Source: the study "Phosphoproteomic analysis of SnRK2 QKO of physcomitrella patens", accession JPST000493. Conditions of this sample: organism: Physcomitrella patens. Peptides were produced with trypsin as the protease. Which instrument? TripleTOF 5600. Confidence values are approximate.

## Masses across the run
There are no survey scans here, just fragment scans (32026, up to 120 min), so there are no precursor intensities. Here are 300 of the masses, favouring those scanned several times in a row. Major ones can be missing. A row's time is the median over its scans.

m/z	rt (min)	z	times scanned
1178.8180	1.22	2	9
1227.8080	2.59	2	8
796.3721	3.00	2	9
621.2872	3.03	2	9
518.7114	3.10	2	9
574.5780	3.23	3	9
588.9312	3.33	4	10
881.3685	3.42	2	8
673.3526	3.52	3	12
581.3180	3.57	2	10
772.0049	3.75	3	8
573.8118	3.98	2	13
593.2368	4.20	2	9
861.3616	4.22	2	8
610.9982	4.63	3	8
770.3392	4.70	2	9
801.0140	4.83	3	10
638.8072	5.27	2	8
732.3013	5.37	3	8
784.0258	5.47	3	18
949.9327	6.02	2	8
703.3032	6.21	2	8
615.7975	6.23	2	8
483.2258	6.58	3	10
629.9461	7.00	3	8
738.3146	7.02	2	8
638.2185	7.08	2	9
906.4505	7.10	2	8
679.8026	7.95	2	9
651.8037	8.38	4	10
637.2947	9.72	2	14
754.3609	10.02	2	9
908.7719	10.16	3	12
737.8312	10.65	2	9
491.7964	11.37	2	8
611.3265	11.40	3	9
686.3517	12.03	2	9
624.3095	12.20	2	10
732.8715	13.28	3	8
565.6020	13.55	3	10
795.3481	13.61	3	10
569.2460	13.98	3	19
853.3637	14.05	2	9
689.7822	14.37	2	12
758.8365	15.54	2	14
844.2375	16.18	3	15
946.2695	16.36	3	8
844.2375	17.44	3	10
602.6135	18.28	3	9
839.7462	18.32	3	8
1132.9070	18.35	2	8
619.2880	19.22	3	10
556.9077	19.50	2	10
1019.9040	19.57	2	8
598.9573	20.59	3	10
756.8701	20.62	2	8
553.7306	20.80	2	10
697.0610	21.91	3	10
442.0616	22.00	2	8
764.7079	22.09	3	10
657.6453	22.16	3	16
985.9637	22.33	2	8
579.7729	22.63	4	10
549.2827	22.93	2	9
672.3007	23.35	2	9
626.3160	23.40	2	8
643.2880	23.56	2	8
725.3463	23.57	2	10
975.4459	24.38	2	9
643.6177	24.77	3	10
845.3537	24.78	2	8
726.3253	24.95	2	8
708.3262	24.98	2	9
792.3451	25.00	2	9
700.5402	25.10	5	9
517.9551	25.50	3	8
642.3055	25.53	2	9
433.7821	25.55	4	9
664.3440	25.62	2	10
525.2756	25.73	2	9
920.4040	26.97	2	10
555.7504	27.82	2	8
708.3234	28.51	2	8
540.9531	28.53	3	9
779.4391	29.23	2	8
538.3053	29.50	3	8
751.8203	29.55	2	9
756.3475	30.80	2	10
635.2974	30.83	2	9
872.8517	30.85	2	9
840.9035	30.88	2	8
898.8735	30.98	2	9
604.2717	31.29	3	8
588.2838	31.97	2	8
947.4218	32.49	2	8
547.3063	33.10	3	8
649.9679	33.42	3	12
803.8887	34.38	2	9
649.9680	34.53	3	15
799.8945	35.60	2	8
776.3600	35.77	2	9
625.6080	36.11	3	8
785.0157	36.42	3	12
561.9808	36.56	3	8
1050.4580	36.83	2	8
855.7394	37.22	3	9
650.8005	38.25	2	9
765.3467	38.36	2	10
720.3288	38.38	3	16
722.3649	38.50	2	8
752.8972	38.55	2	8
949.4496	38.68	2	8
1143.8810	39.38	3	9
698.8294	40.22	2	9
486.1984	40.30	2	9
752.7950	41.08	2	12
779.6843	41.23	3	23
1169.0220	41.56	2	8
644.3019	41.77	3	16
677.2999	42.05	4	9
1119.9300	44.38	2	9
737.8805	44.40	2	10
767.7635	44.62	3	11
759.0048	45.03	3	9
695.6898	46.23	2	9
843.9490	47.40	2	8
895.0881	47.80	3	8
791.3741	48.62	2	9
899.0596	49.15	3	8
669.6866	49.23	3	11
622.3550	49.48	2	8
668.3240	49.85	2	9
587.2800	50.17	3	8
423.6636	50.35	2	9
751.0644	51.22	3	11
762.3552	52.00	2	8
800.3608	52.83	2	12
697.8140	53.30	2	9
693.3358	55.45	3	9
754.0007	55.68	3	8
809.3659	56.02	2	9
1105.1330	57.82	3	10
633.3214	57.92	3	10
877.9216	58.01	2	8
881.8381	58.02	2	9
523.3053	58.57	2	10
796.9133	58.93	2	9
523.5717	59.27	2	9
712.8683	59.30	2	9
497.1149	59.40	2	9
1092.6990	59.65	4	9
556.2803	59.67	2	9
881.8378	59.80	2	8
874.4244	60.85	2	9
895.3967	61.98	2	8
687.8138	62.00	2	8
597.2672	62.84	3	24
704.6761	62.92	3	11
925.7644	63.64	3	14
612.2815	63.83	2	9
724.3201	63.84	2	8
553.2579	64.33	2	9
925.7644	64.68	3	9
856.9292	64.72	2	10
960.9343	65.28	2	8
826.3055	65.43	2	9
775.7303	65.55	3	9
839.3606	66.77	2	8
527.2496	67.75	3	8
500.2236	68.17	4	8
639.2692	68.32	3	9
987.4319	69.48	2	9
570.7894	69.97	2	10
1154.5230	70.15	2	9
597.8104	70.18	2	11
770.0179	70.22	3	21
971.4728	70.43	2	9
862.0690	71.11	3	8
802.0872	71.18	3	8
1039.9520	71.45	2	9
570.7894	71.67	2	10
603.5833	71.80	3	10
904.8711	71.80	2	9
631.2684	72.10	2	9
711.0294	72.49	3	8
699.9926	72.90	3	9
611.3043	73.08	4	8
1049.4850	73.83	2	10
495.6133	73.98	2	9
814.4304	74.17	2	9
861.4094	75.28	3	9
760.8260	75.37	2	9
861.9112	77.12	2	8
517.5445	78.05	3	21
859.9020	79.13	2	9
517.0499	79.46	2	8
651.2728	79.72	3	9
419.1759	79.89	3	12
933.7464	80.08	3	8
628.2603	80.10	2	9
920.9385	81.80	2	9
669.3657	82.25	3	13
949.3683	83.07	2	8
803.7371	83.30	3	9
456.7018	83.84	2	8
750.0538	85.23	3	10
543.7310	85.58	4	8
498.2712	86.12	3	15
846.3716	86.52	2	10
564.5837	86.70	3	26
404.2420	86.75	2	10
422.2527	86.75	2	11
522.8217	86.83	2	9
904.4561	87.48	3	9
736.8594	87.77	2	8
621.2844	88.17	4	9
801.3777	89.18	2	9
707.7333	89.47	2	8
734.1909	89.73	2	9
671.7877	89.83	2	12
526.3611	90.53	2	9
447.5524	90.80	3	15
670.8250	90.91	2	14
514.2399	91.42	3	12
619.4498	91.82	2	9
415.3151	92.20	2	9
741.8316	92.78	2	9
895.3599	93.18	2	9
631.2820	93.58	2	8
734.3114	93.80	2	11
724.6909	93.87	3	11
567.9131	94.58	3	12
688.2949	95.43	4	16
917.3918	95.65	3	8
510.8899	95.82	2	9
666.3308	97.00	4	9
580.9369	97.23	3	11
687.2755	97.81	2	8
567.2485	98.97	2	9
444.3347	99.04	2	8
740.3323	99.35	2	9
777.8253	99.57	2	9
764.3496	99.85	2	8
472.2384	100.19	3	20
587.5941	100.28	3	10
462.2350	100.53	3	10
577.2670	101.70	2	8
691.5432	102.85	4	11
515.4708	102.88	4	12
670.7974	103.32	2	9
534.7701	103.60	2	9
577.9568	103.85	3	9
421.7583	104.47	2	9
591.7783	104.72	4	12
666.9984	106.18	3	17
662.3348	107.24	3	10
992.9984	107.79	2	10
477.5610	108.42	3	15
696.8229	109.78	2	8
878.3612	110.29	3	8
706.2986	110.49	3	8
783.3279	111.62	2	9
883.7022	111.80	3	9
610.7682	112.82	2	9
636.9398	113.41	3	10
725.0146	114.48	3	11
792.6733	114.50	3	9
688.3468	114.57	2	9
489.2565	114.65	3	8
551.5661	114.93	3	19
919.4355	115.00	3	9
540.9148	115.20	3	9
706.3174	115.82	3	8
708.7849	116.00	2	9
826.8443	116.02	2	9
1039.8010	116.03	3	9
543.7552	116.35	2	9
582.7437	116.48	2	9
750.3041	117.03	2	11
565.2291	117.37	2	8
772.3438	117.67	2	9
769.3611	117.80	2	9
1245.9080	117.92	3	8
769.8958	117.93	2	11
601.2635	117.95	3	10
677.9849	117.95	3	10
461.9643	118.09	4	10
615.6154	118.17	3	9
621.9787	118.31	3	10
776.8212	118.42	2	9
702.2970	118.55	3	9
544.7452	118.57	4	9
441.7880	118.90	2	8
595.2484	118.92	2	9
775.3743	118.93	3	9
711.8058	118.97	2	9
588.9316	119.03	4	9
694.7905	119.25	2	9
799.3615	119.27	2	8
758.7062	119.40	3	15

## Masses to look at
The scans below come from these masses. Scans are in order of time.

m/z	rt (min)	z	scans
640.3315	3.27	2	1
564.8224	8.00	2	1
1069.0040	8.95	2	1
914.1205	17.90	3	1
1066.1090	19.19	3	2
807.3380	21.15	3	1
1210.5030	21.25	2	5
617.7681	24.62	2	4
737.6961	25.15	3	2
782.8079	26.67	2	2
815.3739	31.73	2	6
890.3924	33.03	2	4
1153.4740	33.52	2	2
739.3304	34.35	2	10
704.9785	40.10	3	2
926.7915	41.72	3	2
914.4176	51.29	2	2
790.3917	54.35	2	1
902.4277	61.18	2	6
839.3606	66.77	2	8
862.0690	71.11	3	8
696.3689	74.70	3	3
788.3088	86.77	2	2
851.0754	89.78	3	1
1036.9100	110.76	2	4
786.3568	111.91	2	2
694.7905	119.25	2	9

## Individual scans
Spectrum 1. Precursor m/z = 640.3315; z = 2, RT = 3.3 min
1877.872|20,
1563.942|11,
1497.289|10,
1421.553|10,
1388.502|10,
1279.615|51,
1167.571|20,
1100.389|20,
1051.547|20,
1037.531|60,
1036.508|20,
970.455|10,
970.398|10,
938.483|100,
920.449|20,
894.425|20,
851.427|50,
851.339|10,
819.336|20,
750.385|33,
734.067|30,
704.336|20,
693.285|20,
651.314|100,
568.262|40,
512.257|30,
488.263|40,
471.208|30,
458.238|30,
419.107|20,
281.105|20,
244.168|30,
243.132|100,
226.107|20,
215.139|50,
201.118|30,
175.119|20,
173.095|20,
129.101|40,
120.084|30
Candidates, best first:
1) LEVSTVYPSER (prob. 90%)
Fragment matches: {"175.12": "y1", "651.31": "y5", "750.39": "y6", "851.43": "y7", "1037.53": "y9", "243.13": "b2", "920.45": "y8-H2O", "215.14": "a2"}

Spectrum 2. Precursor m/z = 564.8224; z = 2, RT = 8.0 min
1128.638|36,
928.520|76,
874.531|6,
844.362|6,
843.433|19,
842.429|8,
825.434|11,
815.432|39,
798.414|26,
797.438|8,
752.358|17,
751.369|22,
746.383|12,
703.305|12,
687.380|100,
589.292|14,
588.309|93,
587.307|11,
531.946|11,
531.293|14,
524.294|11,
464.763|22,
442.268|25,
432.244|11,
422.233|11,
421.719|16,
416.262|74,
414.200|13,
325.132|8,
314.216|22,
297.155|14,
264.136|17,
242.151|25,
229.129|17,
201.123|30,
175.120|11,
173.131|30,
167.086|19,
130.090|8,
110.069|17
Candidates, best first:
1) TVLQVGDGIAR (prob. 99%)
Fragment matches: {"175.12": "y1", "416.26": "y4", "531.29": "y5", "588.31": "y6", "687.38": "y7", "815.43": "y8", "928.52": "y9", "464.76": "y9^2", "201.12": "b2", "442.27": "b4", "229.13": "y2-NH3", "797.44": "y8-H2O", "798.41": "y8-NH3", "173.13": "a2", "1128.64": "precursor", "242.15": "LQ internal"}

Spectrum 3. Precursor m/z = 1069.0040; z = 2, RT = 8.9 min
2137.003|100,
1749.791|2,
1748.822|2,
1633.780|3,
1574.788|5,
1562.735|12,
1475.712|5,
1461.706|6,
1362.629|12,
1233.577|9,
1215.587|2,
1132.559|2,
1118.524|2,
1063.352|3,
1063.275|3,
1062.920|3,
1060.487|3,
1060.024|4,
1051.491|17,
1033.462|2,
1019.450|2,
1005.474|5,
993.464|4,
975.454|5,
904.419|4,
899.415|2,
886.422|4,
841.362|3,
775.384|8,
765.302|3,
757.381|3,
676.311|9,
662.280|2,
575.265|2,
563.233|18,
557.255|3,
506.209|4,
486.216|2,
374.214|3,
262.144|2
Candidates, best first:
1) SSITDASLEDLTEVIGDEDK (prob. 99%)
Fragment matches: {"262.14": "y2", "506.21": "y4", "563.23": "y5", "676.31": "y6", "1005.47": "y9", "1475.71": "y13", "1562.74": "y14", "1633.78": "y15", "1748.82": "y16", "575.27": "b6", "775.38": "b8", "904.42": "b9", "1019.45": "b10", "1132.56": "b11", "1233.58": "b12", "1362.63": "b13", "1461.71": "b14", "1574.79": "b15", "486.22": "b5-H2O", "557.26": "b6-H2O", "757.38": "b8-H2O", "886.42": "b9-H2O", "1215.59": "b12-H2O", "1060.49": "precursor-NH3^2", "2137.00": "precursor"}

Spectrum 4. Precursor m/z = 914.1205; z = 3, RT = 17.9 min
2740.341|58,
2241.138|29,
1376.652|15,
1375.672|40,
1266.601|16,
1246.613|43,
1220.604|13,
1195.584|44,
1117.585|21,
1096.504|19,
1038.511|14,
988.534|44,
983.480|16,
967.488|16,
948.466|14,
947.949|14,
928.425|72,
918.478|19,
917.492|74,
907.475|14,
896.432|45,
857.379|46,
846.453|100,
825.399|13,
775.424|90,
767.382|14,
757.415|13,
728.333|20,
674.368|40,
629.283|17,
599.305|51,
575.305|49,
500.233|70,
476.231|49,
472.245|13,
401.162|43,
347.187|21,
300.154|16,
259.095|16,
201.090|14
Candidates, best first:
1) AEEAVVEEAPAVAVEEEAAATVVEEAK (prob. 99%)
Fragment matches: {"347.19": "y3", "476.23": "y4", "575.31": "y5", "674.37": "y6", "775.42": "y7", "846.45": "y8", "917.49": "y9", "988.53": "y10", "1117.59": "y11", "1246.61": "y12", "1375.67": "y13", "2241.14": "y22", "201.09": "b2", "401.16": "b4", "500.23": "b5", "599.31": "b6", "728.33": "b7", "857.38": "b8", "928.43": "b9", "1096.50": "b11", "1195.58": "b12", "1266.60": "b13", "757.42": "y7-H2O", "2740.34": "precursor", "300.15": "EAV internal"}

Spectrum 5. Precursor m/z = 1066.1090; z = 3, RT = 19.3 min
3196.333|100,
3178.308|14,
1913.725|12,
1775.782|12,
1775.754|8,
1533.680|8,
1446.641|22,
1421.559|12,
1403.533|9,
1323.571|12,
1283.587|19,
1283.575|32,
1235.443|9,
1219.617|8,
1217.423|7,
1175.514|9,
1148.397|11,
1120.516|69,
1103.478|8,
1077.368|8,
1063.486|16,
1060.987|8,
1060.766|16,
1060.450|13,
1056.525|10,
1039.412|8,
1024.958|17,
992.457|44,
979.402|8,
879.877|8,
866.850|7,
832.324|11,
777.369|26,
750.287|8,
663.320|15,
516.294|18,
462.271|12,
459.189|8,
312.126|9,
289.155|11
Candidates, best first:
1) NQS(ph)FSGM(ox)TQASSVNQSYYGASQNM(ox)GGINR (prob. 50%)
2) NQSFS(ph)GM(ox)TQASSVNQSYYGASQNM(ox)GGINR (prob. 40%)
3) NQSFSGM(ox)T(ph)QASSVNQSYYGASQNM(ox)GGINR (prob. 10%)
Positional isomers that this scan does not fully resolve.
Fragment matches (best match): {"516.29": "y5", "663.32": "y6", "777.37": "y7", "992.46": "y9", "1063.49": "y10", "1120.52": "y11", "1283.58": "y12", "1446.64": "y13", "1533.68": "y14", "1775.78": "y16", "1024.96": "y19^2", "1077.37": "b9", "1148.40": "b10", "1235.44": "b11", "1421.56": "b13", "1913.73": "b17", "1056.53": "y11-CH4SO", "1103.48": "y11-NH3", "879.88": "y16-NH3^2", "312.13": "b3-H3PO4", "750.29": "b7-H3PO4", "979.40": "b9-H3PO4", "1217.42": "b11-H2O", "1323.57": "b13-H3PO4", "1403.53": "b13-H2O", "1060.45": "precursor-NH3^3"}

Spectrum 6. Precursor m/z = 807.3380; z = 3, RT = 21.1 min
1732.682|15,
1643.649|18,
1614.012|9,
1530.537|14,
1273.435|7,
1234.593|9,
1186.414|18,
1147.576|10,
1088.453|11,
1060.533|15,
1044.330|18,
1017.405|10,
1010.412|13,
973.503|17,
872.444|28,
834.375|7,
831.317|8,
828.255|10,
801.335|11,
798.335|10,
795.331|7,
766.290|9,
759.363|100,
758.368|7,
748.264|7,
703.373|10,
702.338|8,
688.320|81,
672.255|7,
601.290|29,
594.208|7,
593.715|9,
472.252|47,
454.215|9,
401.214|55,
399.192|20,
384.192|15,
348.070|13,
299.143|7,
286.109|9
Candidates, best first:
1) TDS(ph)LTDDTDAASSSTLASEAPER (prob. 50%)
2) T(ph)DSLTDDTDAASSSTLASEAPER (prob. 35%)
3) TDSLT(ph)DDTDAASSSTLASEAPER (prob. 10%)
4) TDSLTDDT(ph)DAASSSTLASEAPER (prob. 5%)
Positional isomers that this scan does not fully resolve.
Fragment matches (best match): {"401.21": "y3", "472.25": "y4", "601.29": "y5", "688.32": "y6", "759.36": "y7", "872.44": "y8", "973.50": "y9", "1060.53": "y10", "1147.58": "y11", "1234.59": "y12", "828.26": "b7", "1044.33": "b9", "1186.41": "b11", "1273.44": "b12", "1732.68": "b17", "384.19": "y3-NH3", "399.19": "b4-H3PO4", "1017.41": "b10-H3PO4", "1088.45": "b11-H3PO4", "1530.54": "b15-H2O", "1643.65": "b16-H2O", "801.34": "precursor-H2O^3"}

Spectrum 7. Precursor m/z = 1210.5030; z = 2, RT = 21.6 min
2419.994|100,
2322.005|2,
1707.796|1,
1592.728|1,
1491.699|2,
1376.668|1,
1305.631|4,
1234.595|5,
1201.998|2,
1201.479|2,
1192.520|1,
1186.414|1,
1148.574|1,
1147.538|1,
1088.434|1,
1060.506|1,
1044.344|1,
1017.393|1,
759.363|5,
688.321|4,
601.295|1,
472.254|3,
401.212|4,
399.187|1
Candidates, best first:
1) TDS(ph)LTDDTDAASSSTLASEAPER (prob. 40%)
2) T(ph)DSLTDDTDAASSSTLASEAPER (prob. 35%)
3) TDSLT(ph)DDTDAASSSTLASEAPER (prob. 20%)
Positional isomers that this scan does not fully resolve.
Fragment matches (best match): {"401.21": "y3", "472.25": "y4", "601.30": "y5", "688.32": "y6", "759.36": "y7", "1234.60": "y12", "1305.63": "y13", "1376.67": "y14", "1491.70": "y15", "1592.73": "y16", "1707.80": "y17", "1044.34": "b9", "1186.41": "b11", "399.19": "b4-H3PO4", "1017.39": "b10-H3PO4", "1088.43": "b11-H3PO4", "1201.48": "precursor-H2O^2", "1202.00": "precursor-NH3^2", "2419.99": "precursor"}

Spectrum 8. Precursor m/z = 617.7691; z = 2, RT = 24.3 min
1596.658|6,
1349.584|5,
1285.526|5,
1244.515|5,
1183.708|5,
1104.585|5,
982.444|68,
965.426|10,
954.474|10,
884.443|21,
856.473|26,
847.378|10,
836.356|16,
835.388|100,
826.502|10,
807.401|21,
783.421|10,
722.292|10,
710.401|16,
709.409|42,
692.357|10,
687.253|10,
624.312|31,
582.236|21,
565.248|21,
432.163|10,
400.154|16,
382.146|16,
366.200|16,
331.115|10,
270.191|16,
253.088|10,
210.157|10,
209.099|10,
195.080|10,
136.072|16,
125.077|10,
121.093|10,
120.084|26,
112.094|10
Candidates, best first:
1) RLNS(ph)GNLFM(ox)S (prob. 98%)
Fragment matches: {"253.09": "y2", "400.15": "y3", "270.19": "b2", "722.29": "b6", "835.39": "b7", "982.44": "b8", "565.25": "b9^2", "382.15": "y3-H2O", "624.31": "b6-H3PO4", "965.43": "b8-NH3"}

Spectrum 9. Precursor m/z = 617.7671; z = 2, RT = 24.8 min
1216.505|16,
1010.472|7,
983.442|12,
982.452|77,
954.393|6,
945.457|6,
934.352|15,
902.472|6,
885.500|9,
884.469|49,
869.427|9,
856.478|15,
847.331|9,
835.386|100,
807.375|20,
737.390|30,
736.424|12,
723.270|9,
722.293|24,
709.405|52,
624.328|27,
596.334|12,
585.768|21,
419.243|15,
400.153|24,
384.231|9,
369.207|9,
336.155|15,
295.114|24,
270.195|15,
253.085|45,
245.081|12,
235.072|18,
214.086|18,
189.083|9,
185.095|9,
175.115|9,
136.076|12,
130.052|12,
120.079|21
Same precursor as scan 8 and at about the same time. Recurring here: that scan's b2, b6, b7, b8, y2 and y3.
Candidates, best first:
1) RLNS(ph)GNLFM(ox)S (prob. 99%)
Fragment matches: {"253.09": "y2", "400.15": "y3", "270.20": "b2", "384.23": "b3", "722.29": "b6", "835.39": "b7", "982.45": "b8", "235.07": "y2-H2O", "336.16": "y3-CH4SO", "624.33": "b6-H3PO4", "369.21": "b7-H3PO4^2", "884.47": "b8-H3PO4", "585.77": "precursor-CH4SO^2", "295.11": "FM(ox) internal", "120.08": "imm F"}

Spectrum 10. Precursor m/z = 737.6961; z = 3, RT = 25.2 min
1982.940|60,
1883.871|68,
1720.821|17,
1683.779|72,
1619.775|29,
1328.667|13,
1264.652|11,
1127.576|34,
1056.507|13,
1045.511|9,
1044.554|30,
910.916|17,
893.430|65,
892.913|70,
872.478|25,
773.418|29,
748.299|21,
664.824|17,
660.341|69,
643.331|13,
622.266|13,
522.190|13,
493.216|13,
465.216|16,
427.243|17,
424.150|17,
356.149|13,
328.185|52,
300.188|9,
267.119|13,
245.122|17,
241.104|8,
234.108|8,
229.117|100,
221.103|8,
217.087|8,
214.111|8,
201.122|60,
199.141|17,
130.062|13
Candidates, best first:
1) VEVVTPEEHM(ox)GDVIGNLNSR (prob. 99%)
Fragment matches: {"660.34": "y6", "773.42": "y7", "872.48": "y8", "1044.55": "y10", "664.82": "y12^2", "1683.78": "y15", "892.91": "y16^2", "1883.87": "y17", "1982.94": "y18", "1056.51": "y19^2", "229.12": "b2", "328.19": "b3", "245.12": "y2-NH3", "1127.58": "y11-CH4SO", "1619.78": "y15-CH4SO", "1720.82": "y16-CH4SO", "201.12": "a2", "300.19": "a3", "199.14": "VV internal"}

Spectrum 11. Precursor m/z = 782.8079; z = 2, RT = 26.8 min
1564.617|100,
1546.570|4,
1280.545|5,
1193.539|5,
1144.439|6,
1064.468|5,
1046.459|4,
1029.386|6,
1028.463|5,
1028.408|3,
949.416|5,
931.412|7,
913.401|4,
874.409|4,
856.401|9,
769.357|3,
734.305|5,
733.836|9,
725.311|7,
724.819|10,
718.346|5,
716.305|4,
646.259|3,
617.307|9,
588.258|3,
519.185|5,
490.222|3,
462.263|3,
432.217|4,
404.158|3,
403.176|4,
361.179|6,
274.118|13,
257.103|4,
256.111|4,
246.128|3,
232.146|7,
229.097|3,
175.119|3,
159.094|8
Candidates, best first:
1) WSFDGS(ph)STGQAEGR (prob. 50%)
2) WSFDGSS(ph)TGQAEGR (prob. 45%)
Positional isomers that this scan does not fully resolve.
Fragment matches (best match): {"175.12": "y1", "361.18": "y3", "432.22": "y4", "617.31": "y6", "718.35": "y7", "1029.39": "y10", "1144.44": "y11", "646.26": "y12^2", "274.12": "b2", "874.41": "y9-H3PO4", "931.41": "y10-H3PO4", "1046.46": "y11-H3PO4", "1193.54": "y12-H3PO4", "1280.55": "y13-H3PO4", "256.11": "b2-H2O", "403.18": "b3-H2O", "246.13": "a2", "159.09": "imm W"}

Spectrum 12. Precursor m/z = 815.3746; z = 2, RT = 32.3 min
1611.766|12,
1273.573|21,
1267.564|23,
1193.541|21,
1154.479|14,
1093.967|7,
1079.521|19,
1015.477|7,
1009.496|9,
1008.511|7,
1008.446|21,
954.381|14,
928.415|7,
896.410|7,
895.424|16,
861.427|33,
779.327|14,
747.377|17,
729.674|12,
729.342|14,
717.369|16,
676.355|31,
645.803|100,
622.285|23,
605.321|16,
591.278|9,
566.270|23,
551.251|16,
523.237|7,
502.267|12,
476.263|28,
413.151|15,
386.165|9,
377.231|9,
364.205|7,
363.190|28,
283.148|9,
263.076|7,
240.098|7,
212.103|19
Candidates, best first:
1) Q(-nh3)DLPNAM(ox)NAAEITDK (prob. 70%)
2) something else (prob. 30%)
Fragment matches: {"363.19": "y3", "476.26": "y4", "605.32": "y5", "676.36": "y6", "747.38": "y7", "861.43": "y8", "1079.52": "y10", "1193.54": "y11", "645.80": "y12^2", "551.25": "b5", "622.29": "b6", "954.38": "b9", "1154.48": "b11", "1267.56": "b12", "1273.57": "y12-NH3", "212.10": "PN internal", "386.17": "NAAE internal"}

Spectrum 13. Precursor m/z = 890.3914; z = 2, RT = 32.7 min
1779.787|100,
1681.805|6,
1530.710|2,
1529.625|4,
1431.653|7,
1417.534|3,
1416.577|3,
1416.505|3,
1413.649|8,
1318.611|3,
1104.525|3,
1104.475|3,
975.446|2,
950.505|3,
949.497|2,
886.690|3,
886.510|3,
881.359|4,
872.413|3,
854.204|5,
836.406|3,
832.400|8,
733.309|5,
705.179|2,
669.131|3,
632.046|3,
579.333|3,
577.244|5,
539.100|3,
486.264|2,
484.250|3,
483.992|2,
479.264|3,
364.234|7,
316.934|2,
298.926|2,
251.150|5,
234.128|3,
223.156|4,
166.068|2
Candidates, best first:
1) LHIDVEEISS(ph)TGEDR (prob. 40%)
2) LHIDVEEIS(ph)STGEDR (prob. 40%)
3) LHIDVEEISST(ph)GEDR (prob. 15%)
Positional isomers that this scan does not fully resolve.
Fragment matches (best match): {"1416.58": "y12", "1529.63": "y13", "251.15": "b2", "364.23": "b3", "479.26": "b4", "836.41": "b7", "949.50": "b8", "733.31": "y7-H3PO4", "975.45": "y9-H3PO4", "1104.48": "y10-H3PO4", "1431.65": "y13-H3PO4", "223.16": "a2", "1779.79": "precursor"}

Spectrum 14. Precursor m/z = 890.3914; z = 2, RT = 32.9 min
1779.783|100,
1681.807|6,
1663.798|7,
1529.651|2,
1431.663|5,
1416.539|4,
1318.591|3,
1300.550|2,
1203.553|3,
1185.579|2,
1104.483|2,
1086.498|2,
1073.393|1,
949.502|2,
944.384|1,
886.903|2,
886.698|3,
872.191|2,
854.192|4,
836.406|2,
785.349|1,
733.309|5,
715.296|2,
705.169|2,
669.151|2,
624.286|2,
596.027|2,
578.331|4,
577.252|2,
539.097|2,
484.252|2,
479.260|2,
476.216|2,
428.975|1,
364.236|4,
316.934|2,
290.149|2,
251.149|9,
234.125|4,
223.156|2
Candidates, best first:
1) LHIDVEEISS(ph)TGEDR (prob. 50%)
2) LHIDVEEIS(ph)STGEDR (prob. 45%)
Positional isomers that this scan does not fully resolve.
Fragment matches (best match): {"290.15": "y2", "476.22": "y4", "577.25": "y5", "944.38": "y8", "1073.39": "y9", "1416.54": "y12", "1529.65": "y13", "251.15": "b2", "364.24": "b3", "479.26": "b4", "578.33": "b5", "836.41": "b7", "949.50": "b8", "1203.55": "b10", "733.31": "y7-H3PO4", "1104.48": "y10-H3PO4", "1318.59": "y12-H3PO4", "1431.66": "y13-H3PO4", "223.16": "a2", "1779.78": "precursor"}

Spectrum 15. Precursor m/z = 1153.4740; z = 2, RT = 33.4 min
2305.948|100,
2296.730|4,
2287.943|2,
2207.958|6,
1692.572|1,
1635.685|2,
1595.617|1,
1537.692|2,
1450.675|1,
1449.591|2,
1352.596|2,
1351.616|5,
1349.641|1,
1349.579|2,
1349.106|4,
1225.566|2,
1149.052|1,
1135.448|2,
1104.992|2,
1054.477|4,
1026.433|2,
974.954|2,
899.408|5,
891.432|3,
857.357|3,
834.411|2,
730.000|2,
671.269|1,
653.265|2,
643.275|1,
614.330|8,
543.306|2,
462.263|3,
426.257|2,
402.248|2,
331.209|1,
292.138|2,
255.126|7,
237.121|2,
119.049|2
Candidates, best first:
1) YQSEYSVGS(ph)GNYGGYPDAGVR (prob. 99%)
Fragment matches: {"331.21": "y3", "402.25": "y4", "614.33": "y6", "834.41": "y8", "891.43": "y9", "1225.57": "y12", "1449.59": "y14", "1635.69": "y16", "671.27": "b5", "857.36": "b7", "1351.62": "y14-H3PO4", "1450.68": "y15-H3PO4", "1537.69": "y16-H3PO4", "653.27": "b5-H2O", "643.28": "a5", "2305.95": "precursor"}

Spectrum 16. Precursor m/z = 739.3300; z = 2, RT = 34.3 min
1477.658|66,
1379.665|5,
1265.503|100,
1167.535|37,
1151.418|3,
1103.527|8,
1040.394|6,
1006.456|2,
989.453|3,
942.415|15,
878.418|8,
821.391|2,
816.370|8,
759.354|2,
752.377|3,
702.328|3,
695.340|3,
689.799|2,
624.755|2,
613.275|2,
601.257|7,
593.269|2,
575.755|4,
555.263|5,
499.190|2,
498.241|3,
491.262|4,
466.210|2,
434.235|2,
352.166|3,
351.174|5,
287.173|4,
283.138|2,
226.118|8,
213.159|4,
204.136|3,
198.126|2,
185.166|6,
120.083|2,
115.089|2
Candidates, best first:
1) VLPQGS(ph)GGFGFM(ox)GK (prob. 99%)
Fragment matches: {"204.14": "y2", "351.17": "y3", "498.24": "y4", "555.26": "y5", "702.33": "y6", "759.35": "y7", "816.37": "y8", "1040.39": "y10", "1265.50": "y12", "689.80": "y13^2", "213.16": "b2", "287.17": "y3-CH4SO", "491.26": "y5-CH4SO", "752.38": "y8-CH4SO", "942.42": "y10-H3PO4", "1151.42": "y11-NH3", "1167.54": "y12-H3PO4", "185.17": "a2", "1477.66": "precursor", "198.13": "PQ-CO internal", "226.12": "PQ internal", "352.17": "FGF internal", "120.08": "imm F"}

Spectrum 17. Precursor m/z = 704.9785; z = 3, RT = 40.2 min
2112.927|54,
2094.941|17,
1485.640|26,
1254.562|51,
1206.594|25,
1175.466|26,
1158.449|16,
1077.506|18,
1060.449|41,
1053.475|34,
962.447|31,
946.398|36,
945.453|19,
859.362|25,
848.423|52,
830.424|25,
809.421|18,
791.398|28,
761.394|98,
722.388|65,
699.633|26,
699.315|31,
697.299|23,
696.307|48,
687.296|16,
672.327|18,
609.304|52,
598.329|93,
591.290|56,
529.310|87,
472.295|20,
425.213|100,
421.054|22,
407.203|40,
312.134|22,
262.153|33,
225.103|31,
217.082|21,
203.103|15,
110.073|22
Candidates, best first:
1) HSSLPSLSEDNSYS(ph)GPLSR (prob. 99%)
Fragment matches: {"262.15": "y2", "472.30": "y4", "529.31": "y5", "696.31": "y6", "859.36": "y7", "946.40": "y8", "1060.45": "y9", "1175.47": "y10", "225.10": "b2", "312.13": "b3", "425.21": "b4", "609.30": "b6", "722.39": "b7", "809.42": "b8", "1053.48": "b10", "1254.56": "b12", "598.33": "y6-H3PO4", "761.39": "y7-H3PO4", "848.42": "y8-H3PO4", "1077.51": "y10-H3PO4", "1158.45": "y10-NH3", "407.20": "b4-H2O", "591.29": "b6-H2O", "791.40": "b8-H2O", "672.33": "precursor-H3PO4^3", "699.32": "precursor-NH3^3", "2112.93": "precursor", "217.08": "SE internal", "110.07": "imm H"}

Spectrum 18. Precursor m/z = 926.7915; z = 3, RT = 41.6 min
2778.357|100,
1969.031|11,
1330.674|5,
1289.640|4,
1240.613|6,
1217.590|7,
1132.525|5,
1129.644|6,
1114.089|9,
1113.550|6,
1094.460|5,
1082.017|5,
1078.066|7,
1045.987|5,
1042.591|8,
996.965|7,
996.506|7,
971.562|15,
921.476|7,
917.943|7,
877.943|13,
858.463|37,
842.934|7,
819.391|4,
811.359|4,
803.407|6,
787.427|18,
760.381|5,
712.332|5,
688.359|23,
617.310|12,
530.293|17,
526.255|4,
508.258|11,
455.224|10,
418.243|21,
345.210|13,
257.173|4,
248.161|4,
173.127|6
Candidates, best first:
1) TVS(ph)GGAAWQRPGVTNSSALAVASGQPTK (prob. 65%)
2) T(ph)VSGGAAWQRPGVTNSSALAVASGQPTK (prob. 35%)
Positional isomers that this scan does not fully resolve.
Fragment matches (best match): {"248.16": "y2", "345.21": "y3", "530.29": "y5", "688.36": "y7", "787.43": "y8", "858.46": "y9", "971.56": "y10", "1042.59": "y11", "1330.67": "y14", "842.93": "y18^2", "1969.03": "y20", "1078.07": "y21^2", "1289.64": "y26^2", "1094.46": "b10", "1045.99": "b21^2", "1217.59": "b25^2", "1240.61": "y26-H3PO4^2", "455.22": "b6-H3PO4", "526.26": "b7-H3PO4", "712.33": "b8-H3PO4", "996.51": "b10-H3PO4", "173.13": "a2", "2778.36": "precursor"}

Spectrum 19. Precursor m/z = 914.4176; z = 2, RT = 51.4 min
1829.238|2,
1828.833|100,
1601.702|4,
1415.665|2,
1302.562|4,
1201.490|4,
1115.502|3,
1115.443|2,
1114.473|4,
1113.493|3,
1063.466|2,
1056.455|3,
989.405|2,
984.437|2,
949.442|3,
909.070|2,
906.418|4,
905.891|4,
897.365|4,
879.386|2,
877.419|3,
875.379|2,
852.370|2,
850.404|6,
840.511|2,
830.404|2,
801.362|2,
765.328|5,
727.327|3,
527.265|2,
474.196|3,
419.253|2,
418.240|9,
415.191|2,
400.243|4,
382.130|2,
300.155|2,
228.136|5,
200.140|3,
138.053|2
Candidates, best first: unassigned

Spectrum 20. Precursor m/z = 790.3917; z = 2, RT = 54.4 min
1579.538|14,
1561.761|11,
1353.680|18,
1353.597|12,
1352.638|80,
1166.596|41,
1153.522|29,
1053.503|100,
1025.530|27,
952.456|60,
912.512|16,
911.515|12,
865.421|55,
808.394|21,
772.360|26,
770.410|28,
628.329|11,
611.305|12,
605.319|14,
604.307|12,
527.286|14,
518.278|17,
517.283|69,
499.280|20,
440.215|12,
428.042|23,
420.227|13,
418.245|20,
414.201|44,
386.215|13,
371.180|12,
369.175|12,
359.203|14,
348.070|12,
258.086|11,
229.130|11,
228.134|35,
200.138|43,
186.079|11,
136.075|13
Candidates, best first:
1) NIGEITSGGFSPC(cam)LK (prob. 99%)
Fragment matches: {"420.23": "y3", "517.28": "y4", "604.31": "y5", "808.39": "y7", "865.42": "y8", "952.46": "y9", "1053.50": "y10", "1166.60": "y11", "1352.64": "y13", "228.13": "b2", "414.20": "b4", "527.29": "b5", "628.33": "b6", "611.31": "b6-NH3", "200.14": "a2"}

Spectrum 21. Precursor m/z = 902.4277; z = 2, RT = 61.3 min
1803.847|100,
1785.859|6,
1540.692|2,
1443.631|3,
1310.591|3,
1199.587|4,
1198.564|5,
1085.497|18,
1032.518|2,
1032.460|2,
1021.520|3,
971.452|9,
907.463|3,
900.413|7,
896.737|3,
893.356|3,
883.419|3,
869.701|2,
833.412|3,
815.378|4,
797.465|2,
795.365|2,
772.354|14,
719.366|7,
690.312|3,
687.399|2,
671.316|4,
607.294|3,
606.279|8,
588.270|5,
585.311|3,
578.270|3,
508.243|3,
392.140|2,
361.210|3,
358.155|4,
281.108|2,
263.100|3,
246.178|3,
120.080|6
Candidates, best first:
1) LTFDEINAQTYM(ox)DVK (prob. 99%)
Fragment matches: {"246.18": "y2", "361.21": "y3", "508.24": "y4", "671.32": "y5", "772.35": "y6", "900.41": "y7", "971.45": "y8", "1085.50": "y9", "1198.56": "y10", "795.37": "y13^2", "606.28": "b5", "719.37": "b6", "833.41": "b7", "1032.52": "b9", "1443.63": "b12", "1310.59": "y11-NH3", "588.27": "b5-H2O", "815.38": "b7-H2O", "1540.69": "b13-H2O", "1803.85": "precursor", "120.08": "imm F"}

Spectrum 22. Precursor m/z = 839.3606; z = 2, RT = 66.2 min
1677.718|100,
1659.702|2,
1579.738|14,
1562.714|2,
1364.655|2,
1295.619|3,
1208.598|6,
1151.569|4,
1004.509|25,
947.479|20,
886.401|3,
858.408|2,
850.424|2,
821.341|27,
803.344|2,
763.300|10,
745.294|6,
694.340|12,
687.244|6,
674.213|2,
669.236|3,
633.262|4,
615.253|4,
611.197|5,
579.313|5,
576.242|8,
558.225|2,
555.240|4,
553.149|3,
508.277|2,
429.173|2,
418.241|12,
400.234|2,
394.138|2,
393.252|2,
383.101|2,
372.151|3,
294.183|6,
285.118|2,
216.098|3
Candidates, best first:
1) TNS(ph)SGFGPGVDADVFK (prob. 90%)
2) T(ph)NSSGFGPGVDADVFK (prob. 5%)
Positional isomers that this scan does not fully resolve.
Fragment matches (best match): {"294.18": "y2", "393.25": "y3", "508.28": "y4", "579.31": "y5", "694.34": "y6", "850.42": "y8", "947.48": "y9", "1004.51": "y10", "1151.57": "y11", "1208.60": "y12", "1295.62": "y13", "216.10": "b2", "383.10": "b3", "674.21": "b6", "1364.66": "y14-H3PO4", "285.12": "b3-H3PO4", "372.15": "b4-H3PO4", "429.17": "b5-H3PO4", "576.24": "b6-H3PO4", "633.26": "b7-H3PO4", "886.40": "b10-H3PO4", "1677.72": "precursor", "555.24": "PGVDAD internal"}

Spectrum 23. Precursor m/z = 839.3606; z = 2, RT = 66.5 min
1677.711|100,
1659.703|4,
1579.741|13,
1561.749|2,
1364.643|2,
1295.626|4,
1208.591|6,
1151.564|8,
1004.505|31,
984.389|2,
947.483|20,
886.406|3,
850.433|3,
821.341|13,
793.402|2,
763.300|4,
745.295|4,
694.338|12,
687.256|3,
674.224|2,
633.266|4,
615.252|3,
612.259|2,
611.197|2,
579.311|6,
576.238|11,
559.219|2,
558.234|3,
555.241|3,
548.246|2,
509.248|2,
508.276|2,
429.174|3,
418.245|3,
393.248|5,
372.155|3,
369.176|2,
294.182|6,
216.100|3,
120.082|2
The same precursor as scan 22 and at about the same time. Recurring here: that scan's y5, y6, y8, y9, y10, y11, y12 and y13.
Candidates, best first:
1) TNS(ph)SGFGPGVDADVFK (prob. 85%)
2) T(ph)NSSGFGPGVDADVFK (prob. 10%)
Positional isomers that this scan does not fully resolve.
Fragment matches (best match): {"294.18": "y2", "393.25": "y3", "508.28": "y4", "579.31": "y5", "694.34": "y6", "793.40": "y7", "850.43": "y8", "947.48": "y9", "1004.51": "y10", "1151.56": "y11", "1208.59": "y12", "1295.63": "y13", "216.10": "b2", "674.22": "b6", "984.39": "b10", "1364.64": "y14-H3PO4", "372.16": "b4-H3PO4", "429.17": "b5-H3PO4", "576.24": "b6-H3PO4", "633.27": "b7-H3PO4", "886.41": "b10-H3PO4", "1677.71": "precursor", "369.18": "PGVD internal", "555.24": "PGVDAD internal", "120.08": "imm F"}

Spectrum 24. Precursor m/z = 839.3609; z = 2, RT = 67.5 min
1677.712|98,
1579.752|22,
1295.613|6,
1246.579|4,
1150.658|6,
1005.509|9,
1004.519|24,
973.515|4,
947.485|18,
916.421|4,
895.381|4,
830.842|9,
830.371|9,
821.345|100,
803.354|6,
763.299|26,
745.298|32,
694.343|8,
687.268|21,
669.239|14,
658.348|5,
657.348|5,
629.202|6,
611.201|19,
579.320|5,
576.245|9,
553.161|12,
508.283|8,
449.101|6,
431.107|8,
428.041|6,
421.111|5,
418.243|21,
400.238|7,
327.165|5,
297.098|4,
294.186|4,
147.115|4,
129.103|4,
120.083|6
Candidates, best first:
1) TNSS(ph)GFGPGVDADVFK (prob. 45%)
2) TNS(ph)SGFGPGVDADVFK (prob. 25%)
3) T(ph)NSSGFGPGVDADVFK (prob. 20%)
Positional isomers that this scan does not fully resolve.
Fragment matches (best match): {"147.12": "y1", "294.19": "y2", "508.28": "y4", "579.32": "y5", "694.34": "y6", "947.49": "y9", "1004.52": "y10", "129.10": "y1-H2O", "576.25": "b6-H3PO4", "830.37": "precursor-H2O^2", "120.08": "imm F"}

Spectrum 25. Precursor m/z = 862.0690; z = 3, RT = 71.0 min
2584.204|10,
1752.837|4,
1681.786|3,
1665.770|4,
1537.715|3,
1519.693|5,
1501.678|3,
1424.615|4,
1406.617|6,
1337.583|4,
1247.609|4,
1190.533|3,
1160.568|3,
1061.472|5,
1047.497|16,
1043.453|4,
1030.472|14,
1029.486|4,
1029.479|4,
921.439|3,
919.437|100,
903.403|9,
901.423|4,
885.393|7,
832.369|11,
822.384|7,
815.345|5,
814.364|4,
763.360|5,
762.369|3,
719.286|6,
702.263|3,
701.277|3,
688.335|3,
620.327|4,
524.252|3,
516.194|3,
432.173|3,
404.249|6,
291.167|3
Candidates, best first:
1) SNTETGEIAGTFESIQPSDTDLGSK (prob. 99%)
Fragment matches: {"291.17": "y3", "404.25": "y4", "620.33": "y6", "822.38": "y8", "919.44": "y9", "1047.50": "y10", "524.25": "y10^2", "1160.57": "y11", "1247.61": "y12", "762.37": "y14^2", "1681.79": "y16", "1752.84": "y17", "432.17": "b4", "719.29": "b7", "832.37": "b8", "903.40": "b9", "1061.47": "b11", "1337.58": "b13", "1424.62": "b14", "1537.72": "b15", "1665.77": "b16", "901.42": "y9-H2O", "1029.49": "y10-H2O", "1030.47": "y10-NH3", "516.19": "b5-NH3", "701.28": "b7-H2O", "702.26": "b7-NH3", "814.36": "b8-H2O", "815.35": "b8-NH3", "885.39": "b9-H2O", "1043.45": "b11-H2O", "1190.53": "b12-H2O", "1406.62": "b14-H2O", "1519.69": "b15-H2O", "2584.20": "precursor"}

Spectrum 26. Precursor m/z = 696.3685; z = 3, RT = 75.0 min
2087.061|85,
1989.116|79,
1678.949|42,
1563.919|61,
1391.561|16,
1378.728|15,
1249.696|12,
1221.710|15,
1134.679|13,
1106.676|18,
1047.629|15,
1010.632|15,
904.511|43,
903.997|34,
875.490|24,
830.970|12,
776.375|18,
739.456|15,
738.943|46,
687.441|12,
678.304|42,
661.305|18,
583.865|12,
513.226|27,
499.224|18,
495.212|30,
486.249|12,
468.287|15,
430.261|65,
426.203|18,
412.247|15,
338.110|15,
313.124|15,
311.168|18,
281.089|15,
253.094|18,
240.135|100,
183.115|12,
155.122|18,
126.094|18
Candidates, best first:
1) S(ph)LGADSPNVRPGISLIPSVK (prob. 90%)
Fragment matches: {"430.26": "y4", "1010.63": "y10", "583.87": "y11^2", "738.94": "y14^2", "1563.92": "y15", "1678.95": "y16", "875.49": "y17^2", "904.00": "y18^2", "281.09": "b2", "338.11": "b3", "412.25": "y4-H2O", "830.97": "y16-H2O^2", "183.12": "b2-H3PO4", "240.14": "b3-H3PO4", "311.17": "b4-H3PO4", "426.20": "b5-H3PO4", "513.23": "b6-H3PO4", "253.09": "a2"}

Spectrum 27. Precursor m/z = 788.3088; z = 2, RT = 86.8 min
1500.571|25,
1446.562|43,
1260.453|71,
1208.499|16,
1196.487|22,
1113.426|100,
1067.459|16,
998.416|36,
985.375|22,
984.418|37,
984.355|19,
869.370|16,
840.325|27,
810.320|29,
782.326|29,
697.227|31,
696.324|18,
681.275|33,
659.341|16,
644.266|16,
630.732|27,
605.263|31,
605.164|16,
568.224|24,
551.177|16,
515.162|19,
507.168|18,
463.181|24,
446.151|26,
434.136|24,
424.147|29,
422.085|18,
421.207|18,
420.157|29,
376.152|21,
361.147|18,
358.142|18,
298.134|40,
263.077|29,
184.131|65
Candidates, best first:
1) DSIM(ox)DSTINC(gsh)R (prob. 85%)
2) something else (prob. 15%)
Fragment matches: {"697.23": "y3", "810.32": "y4", "998.42": "y6", "1113.43": "y7", "1260.45": "y8", "630.73": "y8^2", "463.18": "b4", "298.13": "b3-H2O", "376.15": "IM(ox)D internal"}

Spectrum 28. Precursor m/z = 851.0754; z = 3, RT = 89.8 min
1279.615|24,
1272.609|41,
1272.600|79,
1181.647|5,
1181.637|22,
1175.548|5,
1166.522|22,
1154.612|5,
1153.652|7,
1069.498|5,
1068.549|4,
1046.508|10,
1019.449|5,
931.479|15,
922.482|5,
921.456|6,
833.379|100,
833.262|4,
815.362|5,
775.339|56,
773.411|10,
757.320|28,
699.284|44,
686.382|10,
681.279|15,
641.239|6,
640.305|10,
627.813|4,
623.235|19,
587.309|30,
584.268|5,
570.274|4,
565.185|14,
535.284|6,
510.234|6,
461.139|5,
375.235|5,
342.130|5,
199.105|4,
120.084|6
Candidates, best first:
1) LPS(ph)RIENEFIPEDGTSVPDSLR (prob. 90%)
Fragment matches: {"375.24": "y3", "587.31": "y5", "686.38": "y6", "773.41": "y7", "931.48": "y9", "1046.51": "y10", "1175.55": "y11", "1272.61": "y12", "1019.45": "b8", "510.23": "b8^2", "1166.52": "b9", "1279.62": "b10", "640.31": "b10^2", "1068.55": "b9-H3PO4", "1181.64": "b10-H3PO4", "342.13": "PED internal"}

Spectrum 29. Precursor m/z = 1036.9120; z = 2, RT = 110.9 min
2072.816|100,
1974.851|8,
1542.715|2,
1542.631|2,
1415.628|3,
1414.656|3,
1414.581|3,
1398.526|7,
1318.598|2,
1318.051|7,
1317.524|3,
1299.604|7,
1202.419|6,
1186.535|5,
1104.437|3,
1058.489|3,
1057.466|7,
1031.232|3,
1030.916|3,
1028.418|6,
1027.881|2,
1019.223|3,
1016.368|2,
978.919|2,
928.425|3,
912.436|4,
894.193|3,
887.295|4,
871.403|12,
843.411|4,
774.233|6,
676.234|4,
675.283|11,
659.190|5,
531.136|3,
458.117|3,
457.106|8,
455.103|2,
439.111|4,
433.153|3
Candidates, best first:
1) REM(ox)QNPVGEEIDQS(ph)SEE (prob. 55%)
2) REM(ox)QNPVGEEIDQSS(ph)EE (prob. 45%)
Positional isomers that this scan does not fully resolve.
Fragment matches (best match): {"531.14": "y4", "659.19": "y5", "774.23": "y6", "887.30": "y7", "1202.42": "y10", "1398.53": "y12", "675.28": "b5", "871.40": "b7", "928.43": "b8", "1057.47": "b9", "1186.54": "b10", "1299.60": "b11", "1542.72": "b13", "433.15": "y4-H3PO4", "676.23": "y6-H3PO4", "1104.44": "y10-H3PO4", "1414.58": "y13-H3PO4", "1542.63": "y14-H3PO4", "843.41": "a7", "2072.82": "precursor"}

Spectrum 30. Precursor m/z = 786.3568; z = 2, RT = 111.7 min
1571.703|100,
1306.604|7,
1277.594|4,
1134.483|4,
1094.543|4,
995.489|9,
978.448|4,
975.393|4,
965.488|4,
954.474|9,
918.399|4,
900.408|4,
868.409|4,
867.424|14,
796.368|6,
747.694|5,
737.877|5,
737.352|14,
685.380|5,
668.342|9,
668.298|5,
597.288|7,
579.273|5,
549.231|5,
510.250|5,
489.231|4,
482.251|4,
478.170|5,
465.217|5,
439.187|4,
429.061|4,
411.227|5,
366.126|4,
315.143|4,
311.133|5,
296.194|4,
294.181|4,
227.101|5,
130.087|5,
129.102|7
Candidates, best first:
1) VPS(ph)NVQAQAGEYTK (prob. 99%)
Fragment matches: {"411.23": "y3", "597.29": "y5", "796.37": "y7", "867.42": "y8", "995.49": "y9", "1094.54": "y10", "478.17": "b4", "129.10": "y1-H2O", "130.09": "y1-NH3", "579.27": "y5-H2O", "978.45": "y9-NH3", "489.23": "y9-H2O^2", "1277.59": "y12-H3PO4", "1571.70": "precursor"}

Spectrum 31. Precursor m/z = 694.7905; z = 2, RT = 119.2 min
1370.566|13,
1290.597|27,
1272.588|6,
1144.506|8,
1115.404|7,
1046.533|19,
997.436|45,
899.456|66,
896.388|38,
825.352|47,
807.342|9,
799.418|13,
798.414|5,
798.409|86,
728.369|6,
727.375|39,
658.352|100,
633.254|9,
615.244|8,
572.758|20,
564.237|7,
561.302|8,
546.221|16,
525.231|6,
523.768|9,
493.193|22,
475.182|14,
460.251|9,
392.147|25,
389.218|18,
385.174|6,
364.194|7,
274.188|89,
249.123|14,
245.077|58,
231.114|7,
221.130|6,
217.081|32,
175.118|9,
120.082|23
Candidates, best first:
1) DEFTAS(ph)PTADVR (prob. 99%)
Fragment matches: {"175.12": "y1", "274.19": "y2", "389.22": "y3", "460.25": "y4", "561.30": "y5", "658.35": "y6", "825.35": "y7", "896.39": "y8", "997.44": "y9", "1144.51": "y10", "572.76": "y10^2", "245.08": "b2", "392.15": "b3", "493.19": "b4", "564.24": "b5", "1115.40": "b10", "727.38": "y7-H3PO4", "807.34": "y7-H2O", "364.19": "y7-H3PO4^2", "798.41": "y8-H3PO4", "899.46": "y9-H3PO4", "1046.53": "y10-H3PO4", "523.77": "y10-H3PO4^2", "475.18": "b4-H2O", "546.22": "b5-H2O", "633.25": "b6-H3PO4", "217.08": "a2", "221.13": "FT-CO internal", "231.11": "FT-H2O internal", "249.12": "FT internal", "385.17": "PTAD internal", "120.08": "imm F", "799.42": "y8-H3PO4 iso1"}

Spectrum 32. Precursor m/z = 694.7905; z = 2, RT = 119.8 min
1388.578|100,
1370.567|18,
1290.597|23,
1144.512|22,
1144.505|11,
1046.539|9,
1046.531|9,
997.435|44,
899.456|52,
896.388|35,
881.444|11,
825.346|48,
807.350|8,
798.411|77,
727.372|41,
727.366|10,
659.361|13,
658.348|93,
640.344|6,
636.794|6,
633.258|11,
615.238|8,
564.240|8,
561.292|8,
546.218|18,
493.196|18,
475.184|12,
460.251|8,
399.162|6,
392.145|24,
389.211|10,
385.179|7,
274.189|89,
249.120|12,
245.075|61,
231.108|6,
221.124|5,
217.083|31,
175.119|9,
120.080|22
The same precursor as scan 31. The peaks in common include that scan's y3, y4, y5, y6, y7, y8, y9 and y10.
Candidates, best first:
1) DEFTAS(ph)PTADVR (prob. 99%)
Fragment matches: {"175.12": "y1", "274.19": "y2", "389.21": "y3", "460.25": "y4", "561.29": "y5", "658.35": "y6", "825.35": "y7", "896.39": "y8", "997.44": "y9", "1144.51": "y10", "245.08": "b2", "392.15": "b3", "493.20": "b4", "564.24": "b5", "640.34": "y6-H2O", "727.37": "y7-H3PO4", "807.35": "y7-H2O", "798.41": "y8-H3PO4", "899.46": "y9-H3PO4", "1046.53": "y10-H3PO4", "475.18": "b4-H2O", "546.22": "b5-H2O", "633.26": "b6-H3PO4", "217.08": "a2", "1388.58": "precursor", "120.08": "imm F"}

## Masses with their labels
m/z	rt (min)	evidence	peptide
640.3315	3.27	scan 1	LEVSTVYPSER
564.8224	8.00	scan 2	TVLQVGDGIAR
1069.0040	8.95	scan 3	SSITDASLEDLTEVIGDEDK
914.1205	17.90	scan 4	AEEAVVEEAPAVAVEEEAAATVVEEAK
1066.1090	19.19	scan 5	NQS(ph)FSGM(ox)TQASSVNQSYYGASQNM(ox)GGINR (site uncertain)
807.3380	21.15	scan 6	TDS(ph)LTDDTDAASSSTLASEAPER (site uncertain)
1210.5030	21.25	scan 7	TDS(ph)LTDDTDAASSSTLASEAPER (site uncertain)
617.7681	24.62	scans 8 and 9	RLNS(ph)GNLFM(ox)S
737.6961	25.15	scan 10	VEVVTPEEHM(ox)GDVIGNLNSR
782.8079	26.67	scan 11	WSFDGS(ph)STGQAEGR (site uncertain)
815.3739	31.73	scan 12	Q(-nh3)DLPNAM(ox)NAAEITDK (uncertain)
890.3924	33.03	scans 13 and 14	LHIDVEEISS(ph)TGEDR (site uncertain)
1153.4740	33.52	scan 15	YQSEYSVGS(ph)GNYGGYPDAGVR
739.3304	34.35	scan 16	VLPQGS(ph)GGFGFM(ox)GK
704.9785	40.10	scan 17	HSSLPSLSEDNSYS(ph)GPLSR
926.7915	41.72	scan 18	TVS(ph)GGAAWQRPGVTNSSALAVASGQPTK (site uncertain)
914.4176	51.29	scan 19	unlabelled
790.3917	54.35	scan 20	NIGEITSGGFSPC(cam)LK
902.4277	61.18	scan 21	LTFDEINAQTYM(ox)DVK
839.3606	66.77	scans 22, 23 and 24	TNS(ph)SGFGPGVDADVFK (site uncertain)
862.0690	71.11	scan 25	SNTETGEIAGTFESIQPSDTDLGSK
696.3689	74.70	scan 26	S(ph)LGADSPNVRPGISLIPSVK
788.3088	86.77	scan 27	DSIM(ox)DSTINC(gsh)R
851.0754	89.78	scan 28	LPS(ph)RIENEFIPEDGTSVPDSLR
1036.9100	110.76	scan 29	REM(ox)QNPVGEEIDQS(ph)SEE (site uncertain)
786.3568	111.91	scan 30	VPS(ph)NVQAQAGEYTK
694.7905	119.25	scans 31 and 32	DEFTAS(ph)PTADVR